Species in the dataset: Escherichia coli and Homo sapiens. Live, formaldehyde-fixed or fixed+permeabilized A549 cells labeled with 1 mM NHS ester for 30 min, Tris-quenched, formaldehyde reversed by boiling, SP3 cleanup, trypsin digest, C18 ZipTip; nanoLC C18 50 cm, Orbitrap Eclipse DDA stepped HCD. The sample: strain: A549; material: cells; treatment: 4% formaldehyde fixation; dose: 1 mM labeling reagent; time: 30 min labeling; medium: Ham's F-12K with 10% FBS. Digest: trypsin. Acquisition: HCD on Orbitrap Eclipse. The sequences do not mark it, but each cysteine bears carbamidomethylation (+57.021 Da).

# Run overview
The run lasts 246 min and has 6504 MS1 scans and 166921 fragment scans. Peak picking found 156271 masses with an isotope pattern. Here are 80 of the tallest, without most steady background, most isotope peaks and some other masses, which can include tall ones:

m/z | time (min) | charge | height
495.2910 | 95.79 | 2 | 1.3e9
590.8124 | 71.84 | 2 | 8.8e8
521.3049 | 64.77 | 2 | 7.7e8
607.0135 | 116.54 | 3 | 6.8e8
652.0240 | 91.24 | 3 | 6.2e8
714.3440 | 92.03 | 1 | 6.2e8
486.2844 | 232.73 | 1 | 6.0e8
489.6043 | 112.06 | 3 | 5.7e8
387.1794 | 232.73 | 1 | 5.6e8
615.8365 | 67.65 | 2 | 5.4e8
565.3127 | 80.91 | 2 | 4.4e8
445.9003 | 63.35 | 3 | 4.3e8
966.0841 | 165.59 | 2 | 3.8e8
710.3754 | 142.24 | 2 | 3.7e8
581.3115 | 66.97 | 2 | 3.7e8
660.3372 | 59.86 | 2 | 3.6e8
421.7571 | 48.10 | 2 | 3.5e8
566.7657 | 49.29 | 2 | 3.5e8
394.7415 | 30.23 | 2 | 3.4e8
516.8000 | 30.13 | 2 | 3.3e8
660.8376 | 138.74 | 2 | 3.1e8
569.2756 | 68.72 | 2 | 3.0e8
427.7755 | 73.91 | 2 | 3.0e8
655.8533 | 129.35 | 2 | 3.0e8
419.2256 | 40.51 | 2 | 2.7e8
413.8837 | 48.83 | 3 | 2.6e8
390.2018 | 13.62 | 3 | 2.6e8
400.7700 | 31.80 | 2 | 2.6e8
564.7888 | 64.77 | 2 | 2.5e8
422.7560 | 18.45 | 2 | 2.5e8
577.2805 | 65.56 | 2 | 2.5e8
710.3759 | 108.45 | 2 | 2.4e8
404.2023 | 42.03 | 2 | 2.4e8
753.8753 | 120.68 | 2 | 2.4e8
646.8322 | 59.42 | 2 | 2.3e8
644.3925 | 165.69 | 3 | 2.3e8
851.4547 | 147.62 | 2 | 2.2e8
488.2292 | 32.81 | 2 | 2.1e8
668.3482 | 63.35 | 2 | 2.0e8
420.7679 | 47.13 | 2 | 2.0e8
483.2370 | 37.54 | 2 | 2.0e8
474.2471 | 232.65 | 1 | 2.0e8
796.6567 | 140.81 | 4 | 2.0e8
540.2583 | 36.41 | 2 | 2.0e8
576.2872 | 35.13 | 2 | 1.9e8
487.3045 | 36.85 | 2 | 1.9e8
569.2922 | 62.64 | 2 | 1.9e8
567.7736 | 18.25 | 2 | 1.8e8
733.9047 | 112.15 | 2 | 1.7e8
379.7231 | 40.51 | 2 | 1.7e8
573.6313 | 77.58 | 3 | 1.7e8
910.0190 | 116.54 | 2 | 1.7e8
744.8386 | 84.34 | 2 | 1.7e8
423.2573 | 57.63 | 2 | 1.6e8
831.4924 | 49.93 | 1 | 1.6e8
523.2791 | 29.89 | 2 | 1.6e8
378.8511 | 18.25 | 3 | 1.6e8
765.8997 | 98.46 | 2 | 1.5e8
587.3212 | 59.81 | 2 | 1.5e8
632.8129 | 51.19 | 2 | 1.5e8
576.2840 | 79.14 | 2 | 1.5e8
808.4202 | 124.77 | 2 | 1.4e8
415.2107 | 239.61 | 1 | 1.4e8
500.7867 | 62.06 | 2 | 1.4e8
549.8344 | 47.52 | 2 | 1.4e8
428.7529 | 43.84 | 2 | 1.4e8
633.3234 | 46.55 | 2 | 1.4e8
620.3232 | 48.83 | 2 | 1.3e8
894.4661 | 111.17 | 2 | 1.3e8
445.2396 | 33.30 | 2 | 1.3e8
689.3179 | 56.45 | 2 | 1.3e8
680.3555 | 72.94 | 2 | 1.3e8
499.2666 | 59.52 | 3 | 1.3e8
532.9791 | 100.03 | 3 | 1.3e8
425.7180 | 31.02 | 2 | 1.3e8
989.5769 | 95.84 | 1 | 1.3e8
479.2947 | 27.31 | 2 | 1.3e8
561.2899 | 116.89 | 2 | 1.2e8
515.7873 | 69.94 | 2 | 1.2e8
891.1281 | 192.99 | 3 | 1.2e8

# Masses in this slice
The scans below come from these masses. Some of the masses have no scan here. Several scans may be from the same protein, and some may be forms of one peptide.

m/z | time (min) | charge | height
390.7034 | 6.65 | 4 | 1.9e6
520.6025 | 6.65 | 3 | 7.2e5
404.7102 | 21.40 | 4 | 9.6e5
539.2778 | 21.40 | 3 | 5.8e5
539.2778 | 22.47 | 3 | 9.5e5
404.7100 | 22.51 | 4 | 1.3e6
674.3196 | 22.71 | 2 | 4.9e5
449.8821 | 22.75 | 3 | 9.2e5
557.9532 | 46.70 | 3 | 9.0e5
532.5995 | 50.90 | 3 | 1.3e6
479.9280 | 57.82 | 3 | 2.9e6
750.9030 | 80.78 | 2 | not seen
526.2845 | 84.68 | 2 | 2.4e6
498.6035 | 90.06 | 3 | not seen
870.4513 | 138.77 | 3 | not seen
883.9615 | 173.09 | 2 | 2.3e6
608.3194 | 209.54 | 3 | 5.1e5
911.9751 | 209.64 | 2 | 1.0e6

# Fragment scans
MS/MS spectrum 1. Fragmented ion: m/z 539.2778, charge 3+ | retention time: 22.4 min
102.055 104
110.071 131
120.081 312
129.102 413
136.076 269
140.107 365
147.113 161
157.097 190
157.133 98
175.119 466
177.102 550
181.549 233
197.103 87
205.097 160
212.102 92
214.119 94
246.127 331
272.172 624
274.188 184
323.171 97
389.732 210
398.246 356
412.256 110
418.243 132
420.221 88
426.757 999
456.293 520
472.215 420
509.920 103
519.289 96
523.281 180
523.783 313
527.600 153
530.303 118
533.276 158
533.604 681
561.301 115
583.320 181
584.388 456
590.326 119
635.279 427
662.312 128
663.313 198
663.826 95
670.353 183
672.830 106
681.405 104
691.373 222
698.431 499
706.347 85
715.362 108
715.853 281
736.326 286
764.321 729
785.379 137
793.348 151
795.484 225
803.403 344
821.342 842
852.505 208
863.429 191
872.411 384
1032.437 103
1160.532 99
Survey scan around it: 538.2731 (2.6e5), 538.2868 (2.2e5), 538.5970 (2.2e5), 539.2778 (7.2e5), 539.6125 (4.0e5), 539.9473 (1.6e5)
Peaks accounted for: 175.119 y_1 +R; 272.172 y_2 +P; 456.293 y_3 +K[Propionyl]; 584.388 y_4 +K; 698.431 y_5 +N; 795.484 y_6 +P; 398.246 y_6(2+); 852.505 y_7 +G; 426.757 y_7(2+); 472.215 b_4; 635.279 b_5 +Y; 764.321 b_6 +E; 821.342 b_7 +G; 1032.437 b_9 +PN; 1160.532 b_10 +K; 672.830 b_11(2+) +K[Propionyl]; 681.405 y_5-NH3; 389.732 y_6-NH3(2+); 418.243 y_7-NH3(2+); 197.103 b_2-NH3; 663.826 b_11-H2O(2+); 736.326 a_6; 793.348 a_7; 533.276 parent-H2O(3+); 533.604 parent-NH3(3+); 212.102 internal-PN; 102.055 imm E; 136.076 imm Y
Putative peptide: GREEYEGPNKK[Propionyl]PR (90%)
Protein: Splicing factor, proline- and glutamine-rich (SFPQ, P23246)

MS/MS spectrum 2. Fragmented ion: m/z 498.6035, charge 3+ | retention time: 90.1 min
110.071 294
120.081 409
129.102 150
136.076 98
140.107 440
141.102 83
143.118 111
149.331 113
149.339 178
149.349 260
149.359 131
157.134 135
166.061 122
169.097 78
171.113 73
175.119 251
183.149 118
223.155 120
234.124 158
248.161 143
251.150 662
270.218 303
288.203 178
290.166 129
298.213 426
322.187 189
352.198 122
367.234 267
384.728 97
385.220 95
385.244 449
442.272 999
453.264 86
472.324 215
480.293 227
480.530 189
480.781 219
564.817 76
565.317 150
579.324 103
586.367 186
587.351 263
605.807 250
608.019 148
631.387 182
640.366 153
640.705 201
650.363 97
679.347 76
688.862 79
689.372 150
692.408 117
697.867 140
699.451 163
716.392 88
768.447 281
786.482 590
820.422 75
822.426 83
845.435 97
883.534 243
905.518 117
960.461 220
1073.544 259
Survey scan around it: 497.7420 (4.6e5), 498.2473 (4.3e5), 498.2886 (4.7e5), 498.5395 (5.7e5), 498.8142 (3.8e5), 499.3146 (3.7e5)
Peaks accounted for: 175.119 y_1 +R; 288.203 y_2 +L; 472.324 y_3 +K[Propionyl]; 587.351 y_4 +D; 716.392 y_5 +E; 845.435 y_6 +E; 960.461 y_7 +D; 1073.544 y_8 +L; 605.807 y_9(2+) +H; 697.867 y_11(2+) +AL; 171.113 b_2 +VA; 688.862 y_11-H2O(2+); 143.118 a_2; 110.071 imm H
Putative peptide: VALHLDEEDK[Propionyl]LR (90%)
Protein: Kynureninase (KYNU, Q16719)

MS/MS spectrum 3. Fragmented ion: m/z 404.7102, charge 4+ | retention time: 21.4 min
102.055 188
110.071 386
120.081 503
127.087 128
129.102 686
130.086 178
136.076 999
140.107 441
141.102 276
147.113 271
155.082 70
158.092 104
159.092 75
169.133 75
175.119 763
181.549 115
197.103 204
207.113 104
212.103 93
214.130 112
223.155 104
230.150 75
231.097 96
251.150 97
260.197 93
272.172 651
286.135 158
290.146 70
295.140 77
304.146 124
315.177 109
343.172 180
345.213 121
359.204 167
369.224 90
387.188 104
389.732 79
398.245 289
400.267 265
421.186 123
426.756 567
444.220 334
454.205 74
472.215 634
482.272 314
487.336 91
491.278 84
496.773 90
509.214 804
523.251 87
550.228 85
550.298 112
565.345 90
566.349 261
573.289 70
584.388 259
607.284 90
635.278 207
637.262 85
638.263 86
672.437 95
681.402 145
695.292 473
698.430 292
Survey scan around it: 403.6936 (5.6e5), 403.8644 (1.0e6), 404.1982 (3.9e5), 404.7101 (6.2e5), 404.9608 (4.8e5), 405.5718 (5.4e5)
Same neutral mass as scan 1, at another charge. A modification may sit on another residue here, which would move the fragments between the two sites. Shared peaks include that scan's b_4, b_5, y_1, y_2, y_4, y_5, y_6(2+) and y_7(2+).
Peaks accounted for: 175.119 y_1 +R; 272.172 y_2 +P; 400.267 y_3 +K; 584.388 y_4 +K[Propionyl]; 698.430 y_5 +N; 398.245 y_6(2+) +P; 426.756 y_7(2+) +G; 491.278 y_8(2+) +E; 214.130 b_2 +GR; 343.172 b_3 +E; 472.215 b_4 +E; 635.278 b_5 +Y; 158.092 y_1-NH3; 681.402 y_5-NH3; 389.732 y_6-NH3(2+); 482.272 y_8-H2O(2+); 197.103 b_2-NH3; 454.205 b_4-H2O; 315.177 a_3; 444.220 a_4; 607.284 a_5; 127.087 internal-GP-CO; 155.082 internal-GP; 212.103 internal-PN; 102.055 imm E; 136.076 imm Y
Putative peptide: GREEYEGPNK[Propionyl]KPR (85%)
Protein: Splicing factor, proline- and glutamine-rich (SFPQ, P23246)

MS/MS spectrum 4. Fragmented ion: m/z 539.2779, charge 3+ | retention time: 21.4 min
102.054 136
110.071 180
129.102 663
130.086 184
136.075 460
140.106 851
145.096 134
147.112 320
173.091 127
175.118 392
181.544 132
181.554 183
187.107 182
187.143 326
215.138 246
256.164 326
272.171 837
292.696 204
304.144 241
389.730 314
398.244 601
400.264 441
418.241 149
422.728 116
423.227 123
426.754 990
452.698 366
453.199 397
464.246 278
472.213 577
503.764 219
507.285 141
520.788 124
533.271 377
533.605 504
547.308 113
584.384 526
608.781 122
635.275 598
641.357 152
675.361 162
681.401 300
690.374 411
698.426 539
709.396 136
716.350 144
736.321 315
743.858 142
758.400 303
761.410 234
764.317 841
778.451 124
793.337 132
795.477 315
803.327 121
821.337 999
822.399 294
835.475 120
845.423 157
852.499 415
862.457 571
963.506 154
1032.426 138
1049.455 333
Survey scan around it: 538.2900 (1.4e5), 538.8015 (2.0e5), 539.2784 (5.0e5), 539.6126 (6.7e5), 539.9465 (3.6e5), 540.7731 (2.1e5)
Same neutral mass as scan 3, at another charge and at about the same time. Shared peaks include that scan's b_5, y_1, y_2, y_3, y_4, y_5, y_6(2+) and y_7(2+).
Peaks accounted for: 175.118 y_1 +R; 272.171 y_2 +P; 400.264 y_3 +K; 584.384 y_4 +K[Propionyl]; 292.696 y_4(2+); 698.426 y_5 +N; 795.477 y_6 +P; 398.244 y_6(2+); 852.499 y_7 +G; 426.754 y_7(2+); 472.213 b_4; 635.275 b_5 +Y; 764.317 b_6 +E; 821.337 b_7 +G; 1032.426 b_9 +PN; 608.781 b_10(2+) +K[Propionyl]; 681.401 y_5-NH3; 778.451 y_6-NH3; 389.730 y_6-NH3(2+); 835.475 y_7-NH3; 418.241 y_7-NH3(2+); 803.327 b_7-H2O; 736.321 a_6; 793.337 a_7; 533.271 parent-H2O(3+); 533.605 parent-NH3(3+); 102.054 imm E; 136.075 imm Y
Putative peptide: GREEYEGPNK[Propionyl]KPR (85%); else GREEYEGPNKK[Propionyl]PR (5%)
The site of the modification is ambiguous.
Protein: Splicing factor, proline- and glutamine-rich (SFPQ, P23246)

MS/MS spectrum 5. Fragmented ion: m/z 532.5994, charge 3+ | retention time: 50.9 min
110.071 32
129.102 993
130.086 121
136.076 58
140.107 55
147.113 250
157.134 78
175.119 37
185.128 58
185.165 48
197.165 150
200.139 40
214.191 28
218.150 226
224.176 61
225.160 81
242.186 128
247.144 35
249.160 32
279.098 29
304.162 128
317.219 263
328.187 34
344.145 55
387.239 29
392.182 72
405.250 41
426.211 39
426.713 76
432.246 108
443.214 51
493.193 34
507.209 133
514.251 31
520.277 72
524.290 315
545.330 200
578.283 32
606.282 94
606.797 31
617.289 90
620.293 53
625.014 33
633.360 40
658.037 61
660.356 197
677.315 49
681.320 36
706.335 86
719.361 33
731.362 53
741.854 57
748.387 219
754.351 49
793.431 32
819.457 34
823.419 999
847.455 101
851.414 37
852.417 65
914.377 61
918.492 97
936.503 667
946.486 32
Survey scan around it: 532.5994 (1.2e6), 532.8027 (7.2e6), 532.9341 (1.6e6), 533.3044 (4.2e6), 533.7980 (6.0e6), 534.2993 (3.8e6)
Peaks accounted for: 175.119 y_1 +R; 304.162 y_2 +E; 617.289 y_5 +PTD; 754.351 y_6 +H; 914.377 y_7 +C; 706.335 y_11(2+); 741.854 y_12(2+) +A; 185.128 b_2 +IA; 157.134 a_2; 110.071 imm H
Putative peptide: IAAELK[Propionyl]CHPTDER (30%)
Protein: Kynureninase (KYNU, Q16719), if the peptide is right

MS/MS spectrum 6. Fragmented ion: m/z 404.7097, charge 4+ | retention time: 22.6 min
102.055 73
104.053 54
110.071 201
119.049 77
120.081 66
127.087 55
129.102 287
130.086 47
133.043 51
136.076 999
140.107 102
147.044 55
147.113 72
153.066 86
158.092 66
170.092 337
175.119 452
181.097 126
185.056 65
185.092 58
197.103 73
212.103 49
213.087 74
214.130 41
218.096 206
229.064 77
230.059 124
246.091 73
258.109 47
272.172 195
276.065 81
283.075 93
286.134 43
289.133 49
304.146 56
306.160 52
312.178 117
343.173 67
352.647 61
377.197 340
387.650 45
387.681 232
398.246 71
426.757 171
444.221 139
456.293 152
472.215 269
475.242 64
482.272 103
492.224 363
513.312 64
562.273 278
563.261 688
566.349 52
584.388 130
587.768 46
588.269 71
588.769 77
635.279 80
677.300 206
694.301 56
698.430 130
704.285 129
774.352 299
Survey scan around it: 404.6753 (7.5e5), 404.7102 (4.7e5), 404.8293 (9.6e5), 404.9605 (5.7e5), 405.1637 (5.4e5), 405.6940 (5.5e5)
The same neutral mass as scan 1, at another charge and at about the same time. Shared peaks include scan 1's b_5, y_1, y_2, y_3, y_4, y_5, y_6(2+) and y_7(2+).
Peaks accounted for: 175.119 y_1 +R; 272.172 y_2 +P; 456.293 y_3 +K[Propionyl]; 584.388 y_4 +K; 698.430 y_5 +N; 398.246 y_6(2+) +P; 426.757 y_7(2+) +G; 214.130 b_2 +GR; 343.173 b_3 +E; 472.215 b_4 +E; 635.279 b_5 +Y; 158.092 y_1-NH3; 482.272 y_8-H2O(2+); 197.103 b_2-NH3; 444.221 a_4; 102.055 imm E; 136.076 imm Y
Putative peptide: GREEYEGPNKK[Propionyl]PR (85%)
Protein: Splicing factor, proline- and glutamine-rich (SFPQ, P23246)

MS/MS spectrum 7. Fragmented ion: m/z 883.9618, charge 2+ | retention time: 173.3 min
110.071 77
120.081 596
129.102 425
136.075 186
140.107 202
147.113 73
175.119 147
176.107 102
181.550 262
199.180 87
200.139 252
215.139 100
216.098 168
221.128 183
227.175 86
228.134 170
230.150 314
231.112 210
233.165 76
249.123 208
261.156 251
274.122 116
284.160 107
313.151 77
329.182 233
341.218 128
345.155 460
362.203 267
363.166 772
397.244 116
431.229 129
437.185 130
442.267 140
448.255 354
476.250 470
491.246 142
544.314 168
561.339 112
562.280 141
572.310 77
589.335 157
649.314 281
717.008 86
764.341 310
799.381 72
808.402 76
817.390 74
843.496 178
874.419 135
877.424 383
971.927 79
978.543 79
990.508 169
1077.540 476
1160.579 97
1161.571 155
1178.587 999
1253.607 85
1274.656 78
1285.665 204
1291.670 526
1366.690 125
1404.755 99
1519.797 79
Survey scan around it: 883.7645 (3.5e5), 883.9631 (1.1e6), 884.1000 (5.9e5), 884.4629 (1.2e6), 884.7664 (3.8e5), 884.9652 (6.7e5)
Peaks accounted for: 261.156 y_2 +KN; 362.203 y_3 +T; 491.246 y_4 +E; 562.280 y_5 +A; 649.314 y_6 +S; 764.341 y_7 +D; 877.424 y_8 +L; 990.508 y_9 +I; 1077.540 y_10 +S; 1178.587 y_11 +T; 1291.670 y_12 +L; 1404.755 y_13 +L; 249.123 b_2 +FT; 363.166 b_3 +N; 476.250 b_4 +L; 589.335 b_5 +L; 1160.579 y_11-H2O; 1161.571 y_11-NH3; 1274.656 y_12-NH3; 231.112 b_2-H2O; 345.155 b_3-H2O; 572.310 b_5-NH3; 221.128 a_2; 448.255 a_4; 561.339 a_5; 199.180 internal-LL-CO; 200.139 internal-NL-CO; 215.139 internal-LT; 216.098 internal-TN; 227.175 internal-LL; 228.134 internal-NL; 230.150 internal-TK; 329.182 internal-TNL; 341.218 internal-NLL; 442.267 internal-TNLL; 120.081 imm F
Putative peptide: FTNLLTSILDSAETKN (99%)
Protein: Kynureninase (KYNU, Q16719)

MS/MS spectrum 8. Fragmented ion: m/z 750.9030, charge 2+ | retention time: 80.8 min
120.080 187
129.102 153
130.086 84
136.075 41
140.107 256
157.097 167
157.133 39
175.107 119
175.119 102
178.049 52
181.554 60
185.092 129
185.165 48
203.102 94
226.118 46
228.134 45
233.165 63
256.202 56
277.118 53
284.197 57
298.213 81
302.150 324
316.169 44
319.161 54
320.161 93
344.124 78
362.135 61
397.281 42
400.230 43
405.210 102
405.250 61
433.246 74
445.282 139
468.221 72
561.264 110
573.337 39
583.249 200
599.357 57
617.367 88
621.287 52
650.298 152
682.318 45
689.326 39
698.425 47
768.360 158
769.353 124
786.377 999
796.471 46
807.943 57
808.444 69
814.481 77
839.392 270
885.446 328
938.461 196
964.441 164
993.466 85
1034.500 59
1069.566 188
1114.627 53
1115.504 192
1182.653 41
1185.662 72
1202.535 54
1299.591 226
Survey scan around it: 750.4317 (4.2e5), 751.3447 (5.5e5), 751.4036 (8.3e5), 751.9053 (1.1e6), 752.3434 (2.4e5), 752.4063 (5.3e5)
Peaks accounted for: 796.471 y_7; 129.102 y_1-H2O; 130.086 y_1-NH3; 120.080 imm F
Putative peptide: LGCFNLTVK[Propionyl]GHAK (35%)
Protein: Histone deacetylase 2 (HDAC2, Q92769), if the peptide is right

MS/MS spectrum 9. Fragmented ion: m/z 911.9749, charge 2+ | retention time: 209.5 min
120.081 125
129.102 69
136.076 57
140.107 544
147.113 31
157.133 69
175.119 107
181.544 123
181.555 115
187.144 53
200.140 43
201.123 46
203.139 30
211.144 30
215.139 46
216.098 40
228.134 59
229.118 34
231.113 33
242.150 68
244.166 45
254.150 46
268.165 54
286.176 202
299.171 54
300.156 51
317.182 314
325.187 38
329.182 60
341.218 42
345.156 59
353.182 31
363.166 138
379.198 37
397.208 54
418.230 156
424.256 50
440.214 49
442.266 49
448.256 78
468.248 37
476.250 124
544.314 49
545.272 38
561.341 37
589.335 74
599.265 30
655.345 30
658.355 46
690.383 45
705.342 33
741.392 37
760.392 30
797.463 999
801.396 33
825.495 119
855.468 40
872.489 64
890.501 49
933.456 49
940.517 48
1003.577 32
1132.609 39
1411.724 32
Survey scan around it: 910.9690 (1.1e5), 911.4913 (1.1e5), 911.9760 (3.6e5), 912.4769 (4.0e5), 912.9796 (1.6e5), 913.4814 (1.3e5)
Compared with scan 7, this peptide measures about 56.03 Da heavier. The peaks in common include that scan's b_3, b_4 and b_5. Shifted by that mass: scan 7's y_2 to 317.182, y_3 to 418.230, y_6 to 705.342, y_8 to 933.456.
Peaks accounted for: 317.182 y_2 +K[Propionyl]N; 418.230 y_3 +T; 705.342 y_6 +SAE; 933.456 y_8 +LD; 363.166 b_3 +FTN; 476.250 b_4 +L; 589.335 b_5 +L; 690.383 b_6 +T; 890.501 b_8 +SI; 1003.577 b_9 +L; 299.171 y_2-H2O; 300.156 y_2-NH3; 231.113 b_2-H2O; 345.156 b_3-H2O; 760.392 b_7-NH3; 872.489 b_8-H2O; 448.256 a_4; 561.341 a_5; 329.182 internal-TNL; 341.218 internal-NLL; 442.266 internal-TNLL; 120.081 imm F
Putative peptide: FTNLLTSILDSAETK[Propionyl]N (90%)
Protein: Kynureninase (KYNU, Q16719)

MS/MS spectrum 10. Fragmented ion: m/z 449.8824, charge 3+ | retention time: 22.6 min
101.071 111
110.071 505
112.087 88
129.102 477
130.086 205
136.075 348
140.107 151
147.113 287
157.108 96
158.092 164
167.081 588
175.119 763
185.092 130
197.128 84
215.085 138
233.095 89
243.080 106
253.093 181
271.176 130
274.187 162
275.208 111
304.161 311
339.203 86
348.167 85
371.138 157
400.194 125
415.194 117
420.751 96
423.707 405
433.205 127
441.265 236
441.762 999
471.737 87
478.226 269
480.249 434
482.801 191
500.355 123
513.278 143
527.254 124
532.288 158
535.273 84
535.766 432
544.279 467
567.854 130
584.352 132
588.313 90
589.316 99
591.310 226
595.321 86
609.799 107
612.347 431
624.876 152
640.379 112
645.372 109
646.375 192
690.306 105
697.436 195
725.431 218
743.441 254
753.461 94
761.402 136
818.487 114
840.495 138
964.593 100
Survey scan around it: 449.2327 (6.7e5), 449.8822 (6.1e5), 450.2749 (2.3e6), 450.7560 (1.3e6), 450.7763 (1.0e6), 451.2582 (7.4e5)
Peaks accounted for: 175.119 y_1 +R; 304.161 y_2 +E; 433.205 y_3 +E; 690.306 y_5 +QE; 423.707 y_6(2+) +R; 480.249 y_7(2+) +L; 544.279 y_8(2+) +Q; 609.799 y_9(2+) +M; 157.108 y_1-H2O; 158.092 y_1-NH3; 415.194 y_3-H2O; 471.737 y_7-NH3(2+); 535.273 y_8-H2O(2+); 535.766 y_8-NH3(2+); 243.080 b_2-H2O; 371.138 b_3-H2O; 233.095 a_2; 101.071 imm Q; 112.087 imm R-NH3
Putative peptide: EMQLRQEEER (99%)
Protein: Splicing factor, proline- and glutamine-rich (SFPQ, P23246)
Probably co-isolated: RNELVIR [z=2] - 400.194 b_3; 500.355 y_4; 513.278 b_4; 612.347 b_5; 725.431 b_6; 743.441 y_6

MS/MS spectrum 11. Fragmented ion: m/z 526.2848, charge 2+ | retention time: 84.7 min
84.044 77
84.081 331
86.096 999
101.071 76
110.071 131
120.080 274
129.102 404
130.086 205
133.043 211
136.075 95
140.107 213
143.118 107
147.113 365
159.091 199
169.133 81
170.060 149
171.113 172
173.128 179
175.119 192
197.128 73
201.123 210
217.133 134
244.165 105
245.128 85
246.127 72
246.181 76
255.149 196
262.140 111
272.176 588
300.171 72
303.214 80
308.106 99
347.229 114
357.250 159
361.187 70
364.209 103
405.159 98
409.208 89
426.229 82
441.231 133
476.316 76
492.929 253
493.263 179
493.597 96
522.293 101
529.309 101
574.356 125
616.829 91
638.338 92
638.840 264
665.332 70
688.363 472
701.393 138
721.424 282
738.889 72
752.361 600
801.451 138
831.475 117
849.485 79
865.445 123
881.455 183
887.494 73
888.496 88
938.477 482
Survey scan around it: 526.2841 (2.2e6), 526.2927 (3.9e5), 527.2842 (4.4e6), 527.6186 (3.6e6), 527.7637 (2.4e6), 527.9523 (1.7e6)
Peaks accounted for: 147.113 y_1 +K; 246.181 y_2 +V; 347.229 y_3 +T; 574.356 y_5 +NL; 721.424 y_6 +F; 881.455 y_7 +C; 441.231 y_7(2+); 938.477 y_8 +G; 171.113 b_2 +LG; 129.102 y_1-H2O; 130.086 y_1-NH3; 143.118 a_2; 84.081 imm K-NH3; 86.096 imm L/I; 120.080 imm F; 133.043 imm C(cam)
Putative peptide: LGCFNLTVK (99%)
Protein: Histone deacetylase 2 (HDAC2, Q92769)

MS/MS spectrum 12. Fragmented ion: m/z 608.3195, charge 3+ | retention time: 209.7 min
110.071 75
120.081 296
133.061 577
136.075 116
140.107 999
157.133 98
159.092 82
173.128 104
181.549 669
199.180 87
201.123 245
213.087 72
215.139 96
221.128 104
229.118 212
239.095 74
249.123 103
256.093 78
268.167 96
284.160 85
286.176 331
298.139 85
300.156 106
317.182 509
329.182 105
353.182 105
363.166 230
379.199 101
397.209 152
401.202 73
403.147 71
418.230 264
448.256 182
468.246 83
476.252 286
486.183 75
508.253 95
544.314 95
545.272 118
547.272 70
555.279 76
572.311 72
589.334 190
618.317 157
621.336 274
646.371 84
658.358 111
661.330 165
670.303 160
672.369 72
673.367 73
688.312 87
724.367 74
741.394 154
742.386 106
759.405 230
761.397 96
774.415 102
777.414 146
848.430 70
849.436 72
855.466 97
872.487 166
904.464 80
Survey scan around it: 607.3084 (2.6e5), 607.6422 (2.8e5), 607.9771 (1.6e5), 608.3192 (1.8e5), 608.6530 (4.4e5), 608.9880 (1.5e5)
The same neutral mass as scan 9, in a different charge state and at about the same time. Recurring here: that scan's b_3, b_4, b_5, y_2 and y_3.
Peaks accounted for: 133.061 y_1 +N; 317.182 y_2 +K[Propionyl]; 418.230 y_3 +T; 547.272 y_4 +E; 249.123 b_2 +FT; 363.166 b_3 +N; 476.252 b_4 +L; 589.334 b_5 +L; 777.414 b_7 +TS; 300.156 y_2-NH3; 401.202 y_3-NH3; 688.312 y_6-NH3; 572.311 b_5-NH3; 672.369 b_6-H2O; 759.405 b_7-H2O; 872.487 b_8-H2O; 221.128 a_2; 448.256 a_4; 329.182 internal-TNL; 403.147 internal-DSAE; 120.081 imm F
Putative peptide: FTNLLTSILDSAETK[Propionyl]N (90%)
Protein: Kynureninase (KYNU, Q16719)

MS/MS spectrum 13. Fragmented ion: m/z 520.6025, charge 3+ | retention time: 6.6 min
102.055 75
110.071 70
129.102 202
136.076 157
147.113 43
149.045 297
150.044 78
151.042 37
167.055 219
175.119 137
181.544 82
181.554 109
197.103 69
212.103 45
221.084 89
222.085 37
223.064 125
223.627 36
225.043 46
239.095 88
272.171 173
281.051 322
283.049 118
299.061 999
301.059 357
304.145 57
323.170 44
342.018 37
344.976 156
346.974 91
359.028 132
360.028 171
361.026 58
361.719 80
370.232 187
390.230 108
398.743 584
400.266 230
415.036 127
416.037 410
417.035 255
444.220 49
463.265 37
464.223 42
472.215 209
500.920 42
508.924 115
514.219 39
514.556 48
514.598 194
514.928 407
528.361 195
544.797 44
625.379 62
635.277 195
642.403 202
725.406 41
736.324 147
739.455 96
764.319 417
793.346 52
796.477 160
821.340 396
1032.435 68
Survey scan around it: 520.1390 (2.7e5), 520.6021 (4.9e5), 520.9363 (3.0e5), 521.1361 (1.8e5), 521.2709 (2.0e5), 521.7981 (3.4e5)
Relative to scan 6, the neutral mass is about 56.02 Da lighter. The peaks in common include that scan's b_4, b_5, y_1 and y_2. Shifted by that mass, divided by the ion's charge: that scan's y_3 to 400.266, y_4 to 528.361, y_5 to 642.403, y_6(2+) to 370.232, y_7(2+) to 398.743.
Peaks accounted for: 175.119 y_1 +R; 272.171 y_2 +P; 400.266 y_3 +K; 528.361 y_4 +K; 642.403 y_5 +N; 739.455 y_6 +P; 370.232 y_6(2+); 796.477 y_7 +G; 398.743 y_7(2+); 463.265 y_8(2+) +E; 544.797 y_9(2+) +Y; 472.215 b_4; 635.277 b_5 +Y; 764.319 b_6 +E; 821.340 b_7 +G; 1032.435 b_9 +PN; 625.379 y_5-NH3; 361.719 y_6-NH3(2+); 390.230 y_7-NH3(2+); 197.103 b_2-NH3; 444.220 a_4; 736.324 a_6; 793.346 a_7; 514.598 parent-H2O(3+); 514.928 parent-NH3(3+); 212.103 internal-PN; 102.055 imm E; 136.076 imm Y
Putative peptide: GREEYEGPNKKPR (99%)
Protein: Splicing factor, proline- and glutamine-rich (SFPQ, P23246)

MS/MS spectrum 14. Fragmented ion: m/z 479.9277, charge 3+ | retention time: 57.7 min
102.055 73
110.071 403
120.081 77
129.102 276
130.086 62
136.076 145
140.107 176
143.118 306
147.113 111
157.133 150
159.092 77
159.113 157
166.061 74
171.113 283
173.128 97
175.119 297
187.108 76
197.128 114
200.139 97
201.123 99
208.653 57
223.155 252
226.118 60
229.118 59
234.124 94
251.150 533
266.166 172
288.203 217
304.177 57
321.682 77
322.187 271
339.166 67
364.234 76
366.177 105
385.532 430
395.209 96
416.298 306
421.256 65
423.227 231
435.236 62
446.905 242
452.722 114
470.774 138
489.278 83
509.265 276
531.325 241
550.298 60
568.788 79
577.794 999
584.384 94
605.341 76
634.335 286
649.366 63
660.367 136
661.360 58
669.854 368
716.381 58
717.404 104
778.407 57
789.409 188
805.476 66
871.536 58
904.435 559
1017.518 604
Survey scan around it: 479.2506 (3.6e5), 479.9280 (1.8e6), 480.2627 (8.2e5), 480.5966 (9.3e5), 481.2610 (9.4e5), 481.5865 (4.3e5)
Against scan 2, the neutral mass is about 56.03 Da lighter. The peaks in common include scan 2's b_2, y_1 and y_2. Moved by the same mass: scan 2's y_3 to 416.298, y_4 to 531.325, y_5 to 660.367, y_6 to 789.409, y_7 to 904.435.
Peaks accounted for: 175.119 y_1 +R; 288.203 y_2 +L; 416.298 y_3 +K; 208.653 y_3(2+); 531.325 y_4 +D; 266.166 y_4(2+); 660.367 y_5 +E; 789.409 y_6 +E; 395.209 y_6(2+); 904.435 y_7 +D; 452.722 y_7(2+); 1017.518 y_8 +L; 509.265 y_8(2+); 577.794 y_9(2+) +H; 385.532 y_9(3+); 634.335 y_10(2+) +L; 423.227 y_10(3+); 669.854 y_11(2+) +A; 446.905 y_11(3+); 171.113 b_2 +VA; 421.256 b_4 +LH; 649.366 b_6 +LD; 778.407 b_7 +E; 200.139 y_3-NH3(2+); 321.682 y_5-H2O(2+); 568.788 y_9-H2O(2+); 143.118 a_2; 201.123 internal-LD-CO; 223.155 internal-LH-CO; 229.118 internal-LD; 251.150 internal-LH; 322.187 internal-ALH; 364.234 internal-LHL; 366.177 internal-HLD; 102.055 imm E; 110.071 imm H
Putative peptide: VALHLDEEDKLR (99%)
Protein: Kynureninase (KYNU, Q16719)

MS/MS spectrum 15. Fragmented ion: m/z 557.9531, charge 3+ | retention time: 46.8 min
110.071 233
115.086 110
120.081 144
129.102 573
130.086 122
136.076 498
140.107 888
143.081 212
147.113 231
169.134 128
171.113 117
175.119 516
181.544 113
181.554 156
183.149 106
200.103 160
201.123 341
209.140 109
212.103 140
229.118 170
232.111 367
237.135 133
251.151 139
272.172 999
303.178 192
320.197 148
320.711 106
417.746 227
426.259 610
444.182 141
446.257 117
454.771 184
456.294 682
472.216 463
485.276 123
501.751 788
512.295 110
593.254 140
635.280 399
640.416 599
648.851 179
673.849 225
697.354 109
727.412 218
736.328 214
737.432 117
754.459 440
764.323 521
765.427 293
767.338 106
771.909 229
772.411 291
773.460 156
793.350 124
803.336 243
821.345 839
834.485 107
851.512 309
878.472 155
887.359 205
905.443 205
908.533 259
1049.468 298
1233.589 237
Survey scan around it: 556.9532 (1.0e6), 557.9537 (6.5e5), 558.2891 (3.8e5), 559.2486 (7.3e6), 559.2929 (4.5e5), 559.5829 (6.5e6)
Against scan 4, the neutral mass is about 56.03 Da heavier. The peaks in common include that scan's b_4, b_5, b_6, b_7, y_1 and y_2. Shifted by that mass, divided by the ion's charge: that scan's y_3 to 456.294, y_4 to 640.416, y_4(2+) to 320.711, y_5 to 754.459, y_6 to 851.512.
Peaks accounted for: 175.119 y_1 +R; 272.172 y_2 +P; 456.294 y_3 +K[Propionyl]; 640.416 y_4 +K[Propionyl]; 320.711 y_4(2+); 754.459 y_5 +N; 851.512 y_6 +P; 426.259 y_6(2+); 908.533 y_7 +G; 454.771 y_7(2+); 472.216 b_4; 635.280 b_5 +Y; 764.323 b_6 +E; 821.345 b_7 +G; 737.432 y_5-NH3; 834.485 y_6-NH3; 417.746 y_6-NH3(2+); 446.257 y_7-NH3(2+); 803.336 b_7-H2O; 736.328 a_6; 793.350 a_7; 212.103 internal-PN; 136.076 imm Y
Putative peptide: GREEYEGPNK[Propionyl]K[Propionyl]PR (90%)
Protein: Splicing factor, proline- and glutamine-rich (SFPQ, P23246)

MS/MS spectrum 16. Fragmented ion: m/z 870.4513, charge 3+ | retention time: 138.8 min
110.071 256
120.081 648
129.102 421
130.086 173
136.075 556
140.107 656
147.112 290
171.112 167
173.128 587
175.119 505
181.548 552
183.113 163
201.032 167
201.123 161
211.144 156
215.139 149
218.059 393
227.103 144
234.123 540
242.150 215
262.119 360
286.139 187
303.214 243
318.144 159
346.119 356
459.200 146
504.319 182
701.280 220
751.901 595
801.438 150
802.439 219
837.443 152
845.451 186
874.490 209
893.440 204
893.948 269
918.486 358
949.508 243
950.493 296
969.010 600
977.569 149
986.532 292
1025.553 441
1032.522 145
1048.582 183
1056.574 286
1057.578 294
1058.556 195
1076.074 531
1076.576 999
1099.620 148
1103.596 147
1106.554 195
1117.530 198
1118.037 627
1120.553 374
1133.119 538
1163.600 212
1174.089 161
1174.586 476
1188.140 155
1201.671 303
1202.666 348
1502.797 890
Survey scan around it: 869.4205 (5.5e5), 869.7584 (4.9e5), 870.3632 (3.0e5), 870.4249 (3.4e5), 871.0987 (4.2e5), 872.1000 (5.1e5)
Peaks accounted for: 175.119 y_1 +R; 303.214 y_2 +K; 802.439 y_6; 949.508 y_7 +F; 1048.582 y_8 +V; 1163.600 y_9 +D; 1502.797 y_12 +PNK; 751.901 y_12(2+); 801.438 y_13(2+) +V; 918.486 y_15(2+) +FS; 969.010 y_16(2+) +T; 1025.553 y_17(2+) +I; 1076.074 y_18(2+) +T; 218.059 b_2 +GC; 346.119 b_3 +Q; 459.200 b_4 +L; 1188.140 y_20-NH3(2+); 120.081 imm F; 1076.576 y_18(2+) 13C
Putative peptide: GCQLTITFSVPNKDVFQELEKR (99%)
Protein: Kynureninase (KYNU, Q16719)

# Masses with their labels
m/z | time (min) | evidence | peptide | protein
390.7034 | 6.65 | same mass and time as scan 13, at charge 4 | GREEYEGPNKKPR | SFPQ
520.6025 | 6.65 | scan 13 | GREEYEGPNKKPR | SFPQ
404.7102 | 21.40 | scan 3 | GREEYEGPNK[Propionyl]KPR | SFPQ
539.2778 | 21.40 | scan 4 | GREEYEGPNK[Propionyl]KPR (site uncertain) | SFPQ
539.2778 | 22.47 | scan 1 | GREEYEGPNKK[Propionyl]PR | SFPQ
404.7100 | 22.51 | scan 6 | GREEYEGPNKK[Propionyl]PR | SFPQ
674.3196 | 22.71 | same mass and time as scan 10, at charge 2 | EMQLRQEEER | SFPQ
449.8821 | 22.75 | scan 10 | EMQLRQEEER | SFPQ
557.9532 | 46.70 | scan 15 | GREEYEGPNK[Propionyl]K[Propionyl]PR | SFPQ
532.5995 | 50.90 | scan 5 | IAAELK[Propionyl]CHPTDER (only a guess) | KYNU, if the peptide is right
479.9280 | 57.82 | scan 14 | VALHLDEEDKLR | KYNU
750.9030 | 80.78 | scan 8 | LGCFNLTVK[Propionyl]GHAK (only a guess) | HDAC2, if the peptide is right
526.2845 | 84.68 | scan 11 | LGCFNLTVK | HDAC2
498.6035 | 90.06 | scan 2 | VALHLDEEDK[Propionyl]LR | KYNU
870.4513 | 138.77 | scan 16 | GCQLTITFSVPNKDVFQELEKR | KYNU
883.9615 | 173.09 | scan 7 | FTNLLTSILDSAETKN | KYNU
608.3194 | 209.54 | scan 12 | FTNLLTSILDSAETK[Propionyl]N | KYNU
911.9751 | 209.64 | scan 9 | FTNLLTSILDSAETK[Propionyl]N | KYNU

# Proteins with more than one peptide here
- Scans 1, 3, 4, 6, 10, 13 and 15: 2 peptides of Splicing factor, proline- and glutamine-rich (SFPQ, P23246). These scans cover residues 562-571 and 694-706 of its 707 residues.
- Scans 2, 7, 9, 12, 14 and 16: 3 peptides of Kynureninase (KYNU, Q16719). These scans cover residues 29-40, 400-421 and 450-465 of its 465 residues. Scan 5 may belong here too.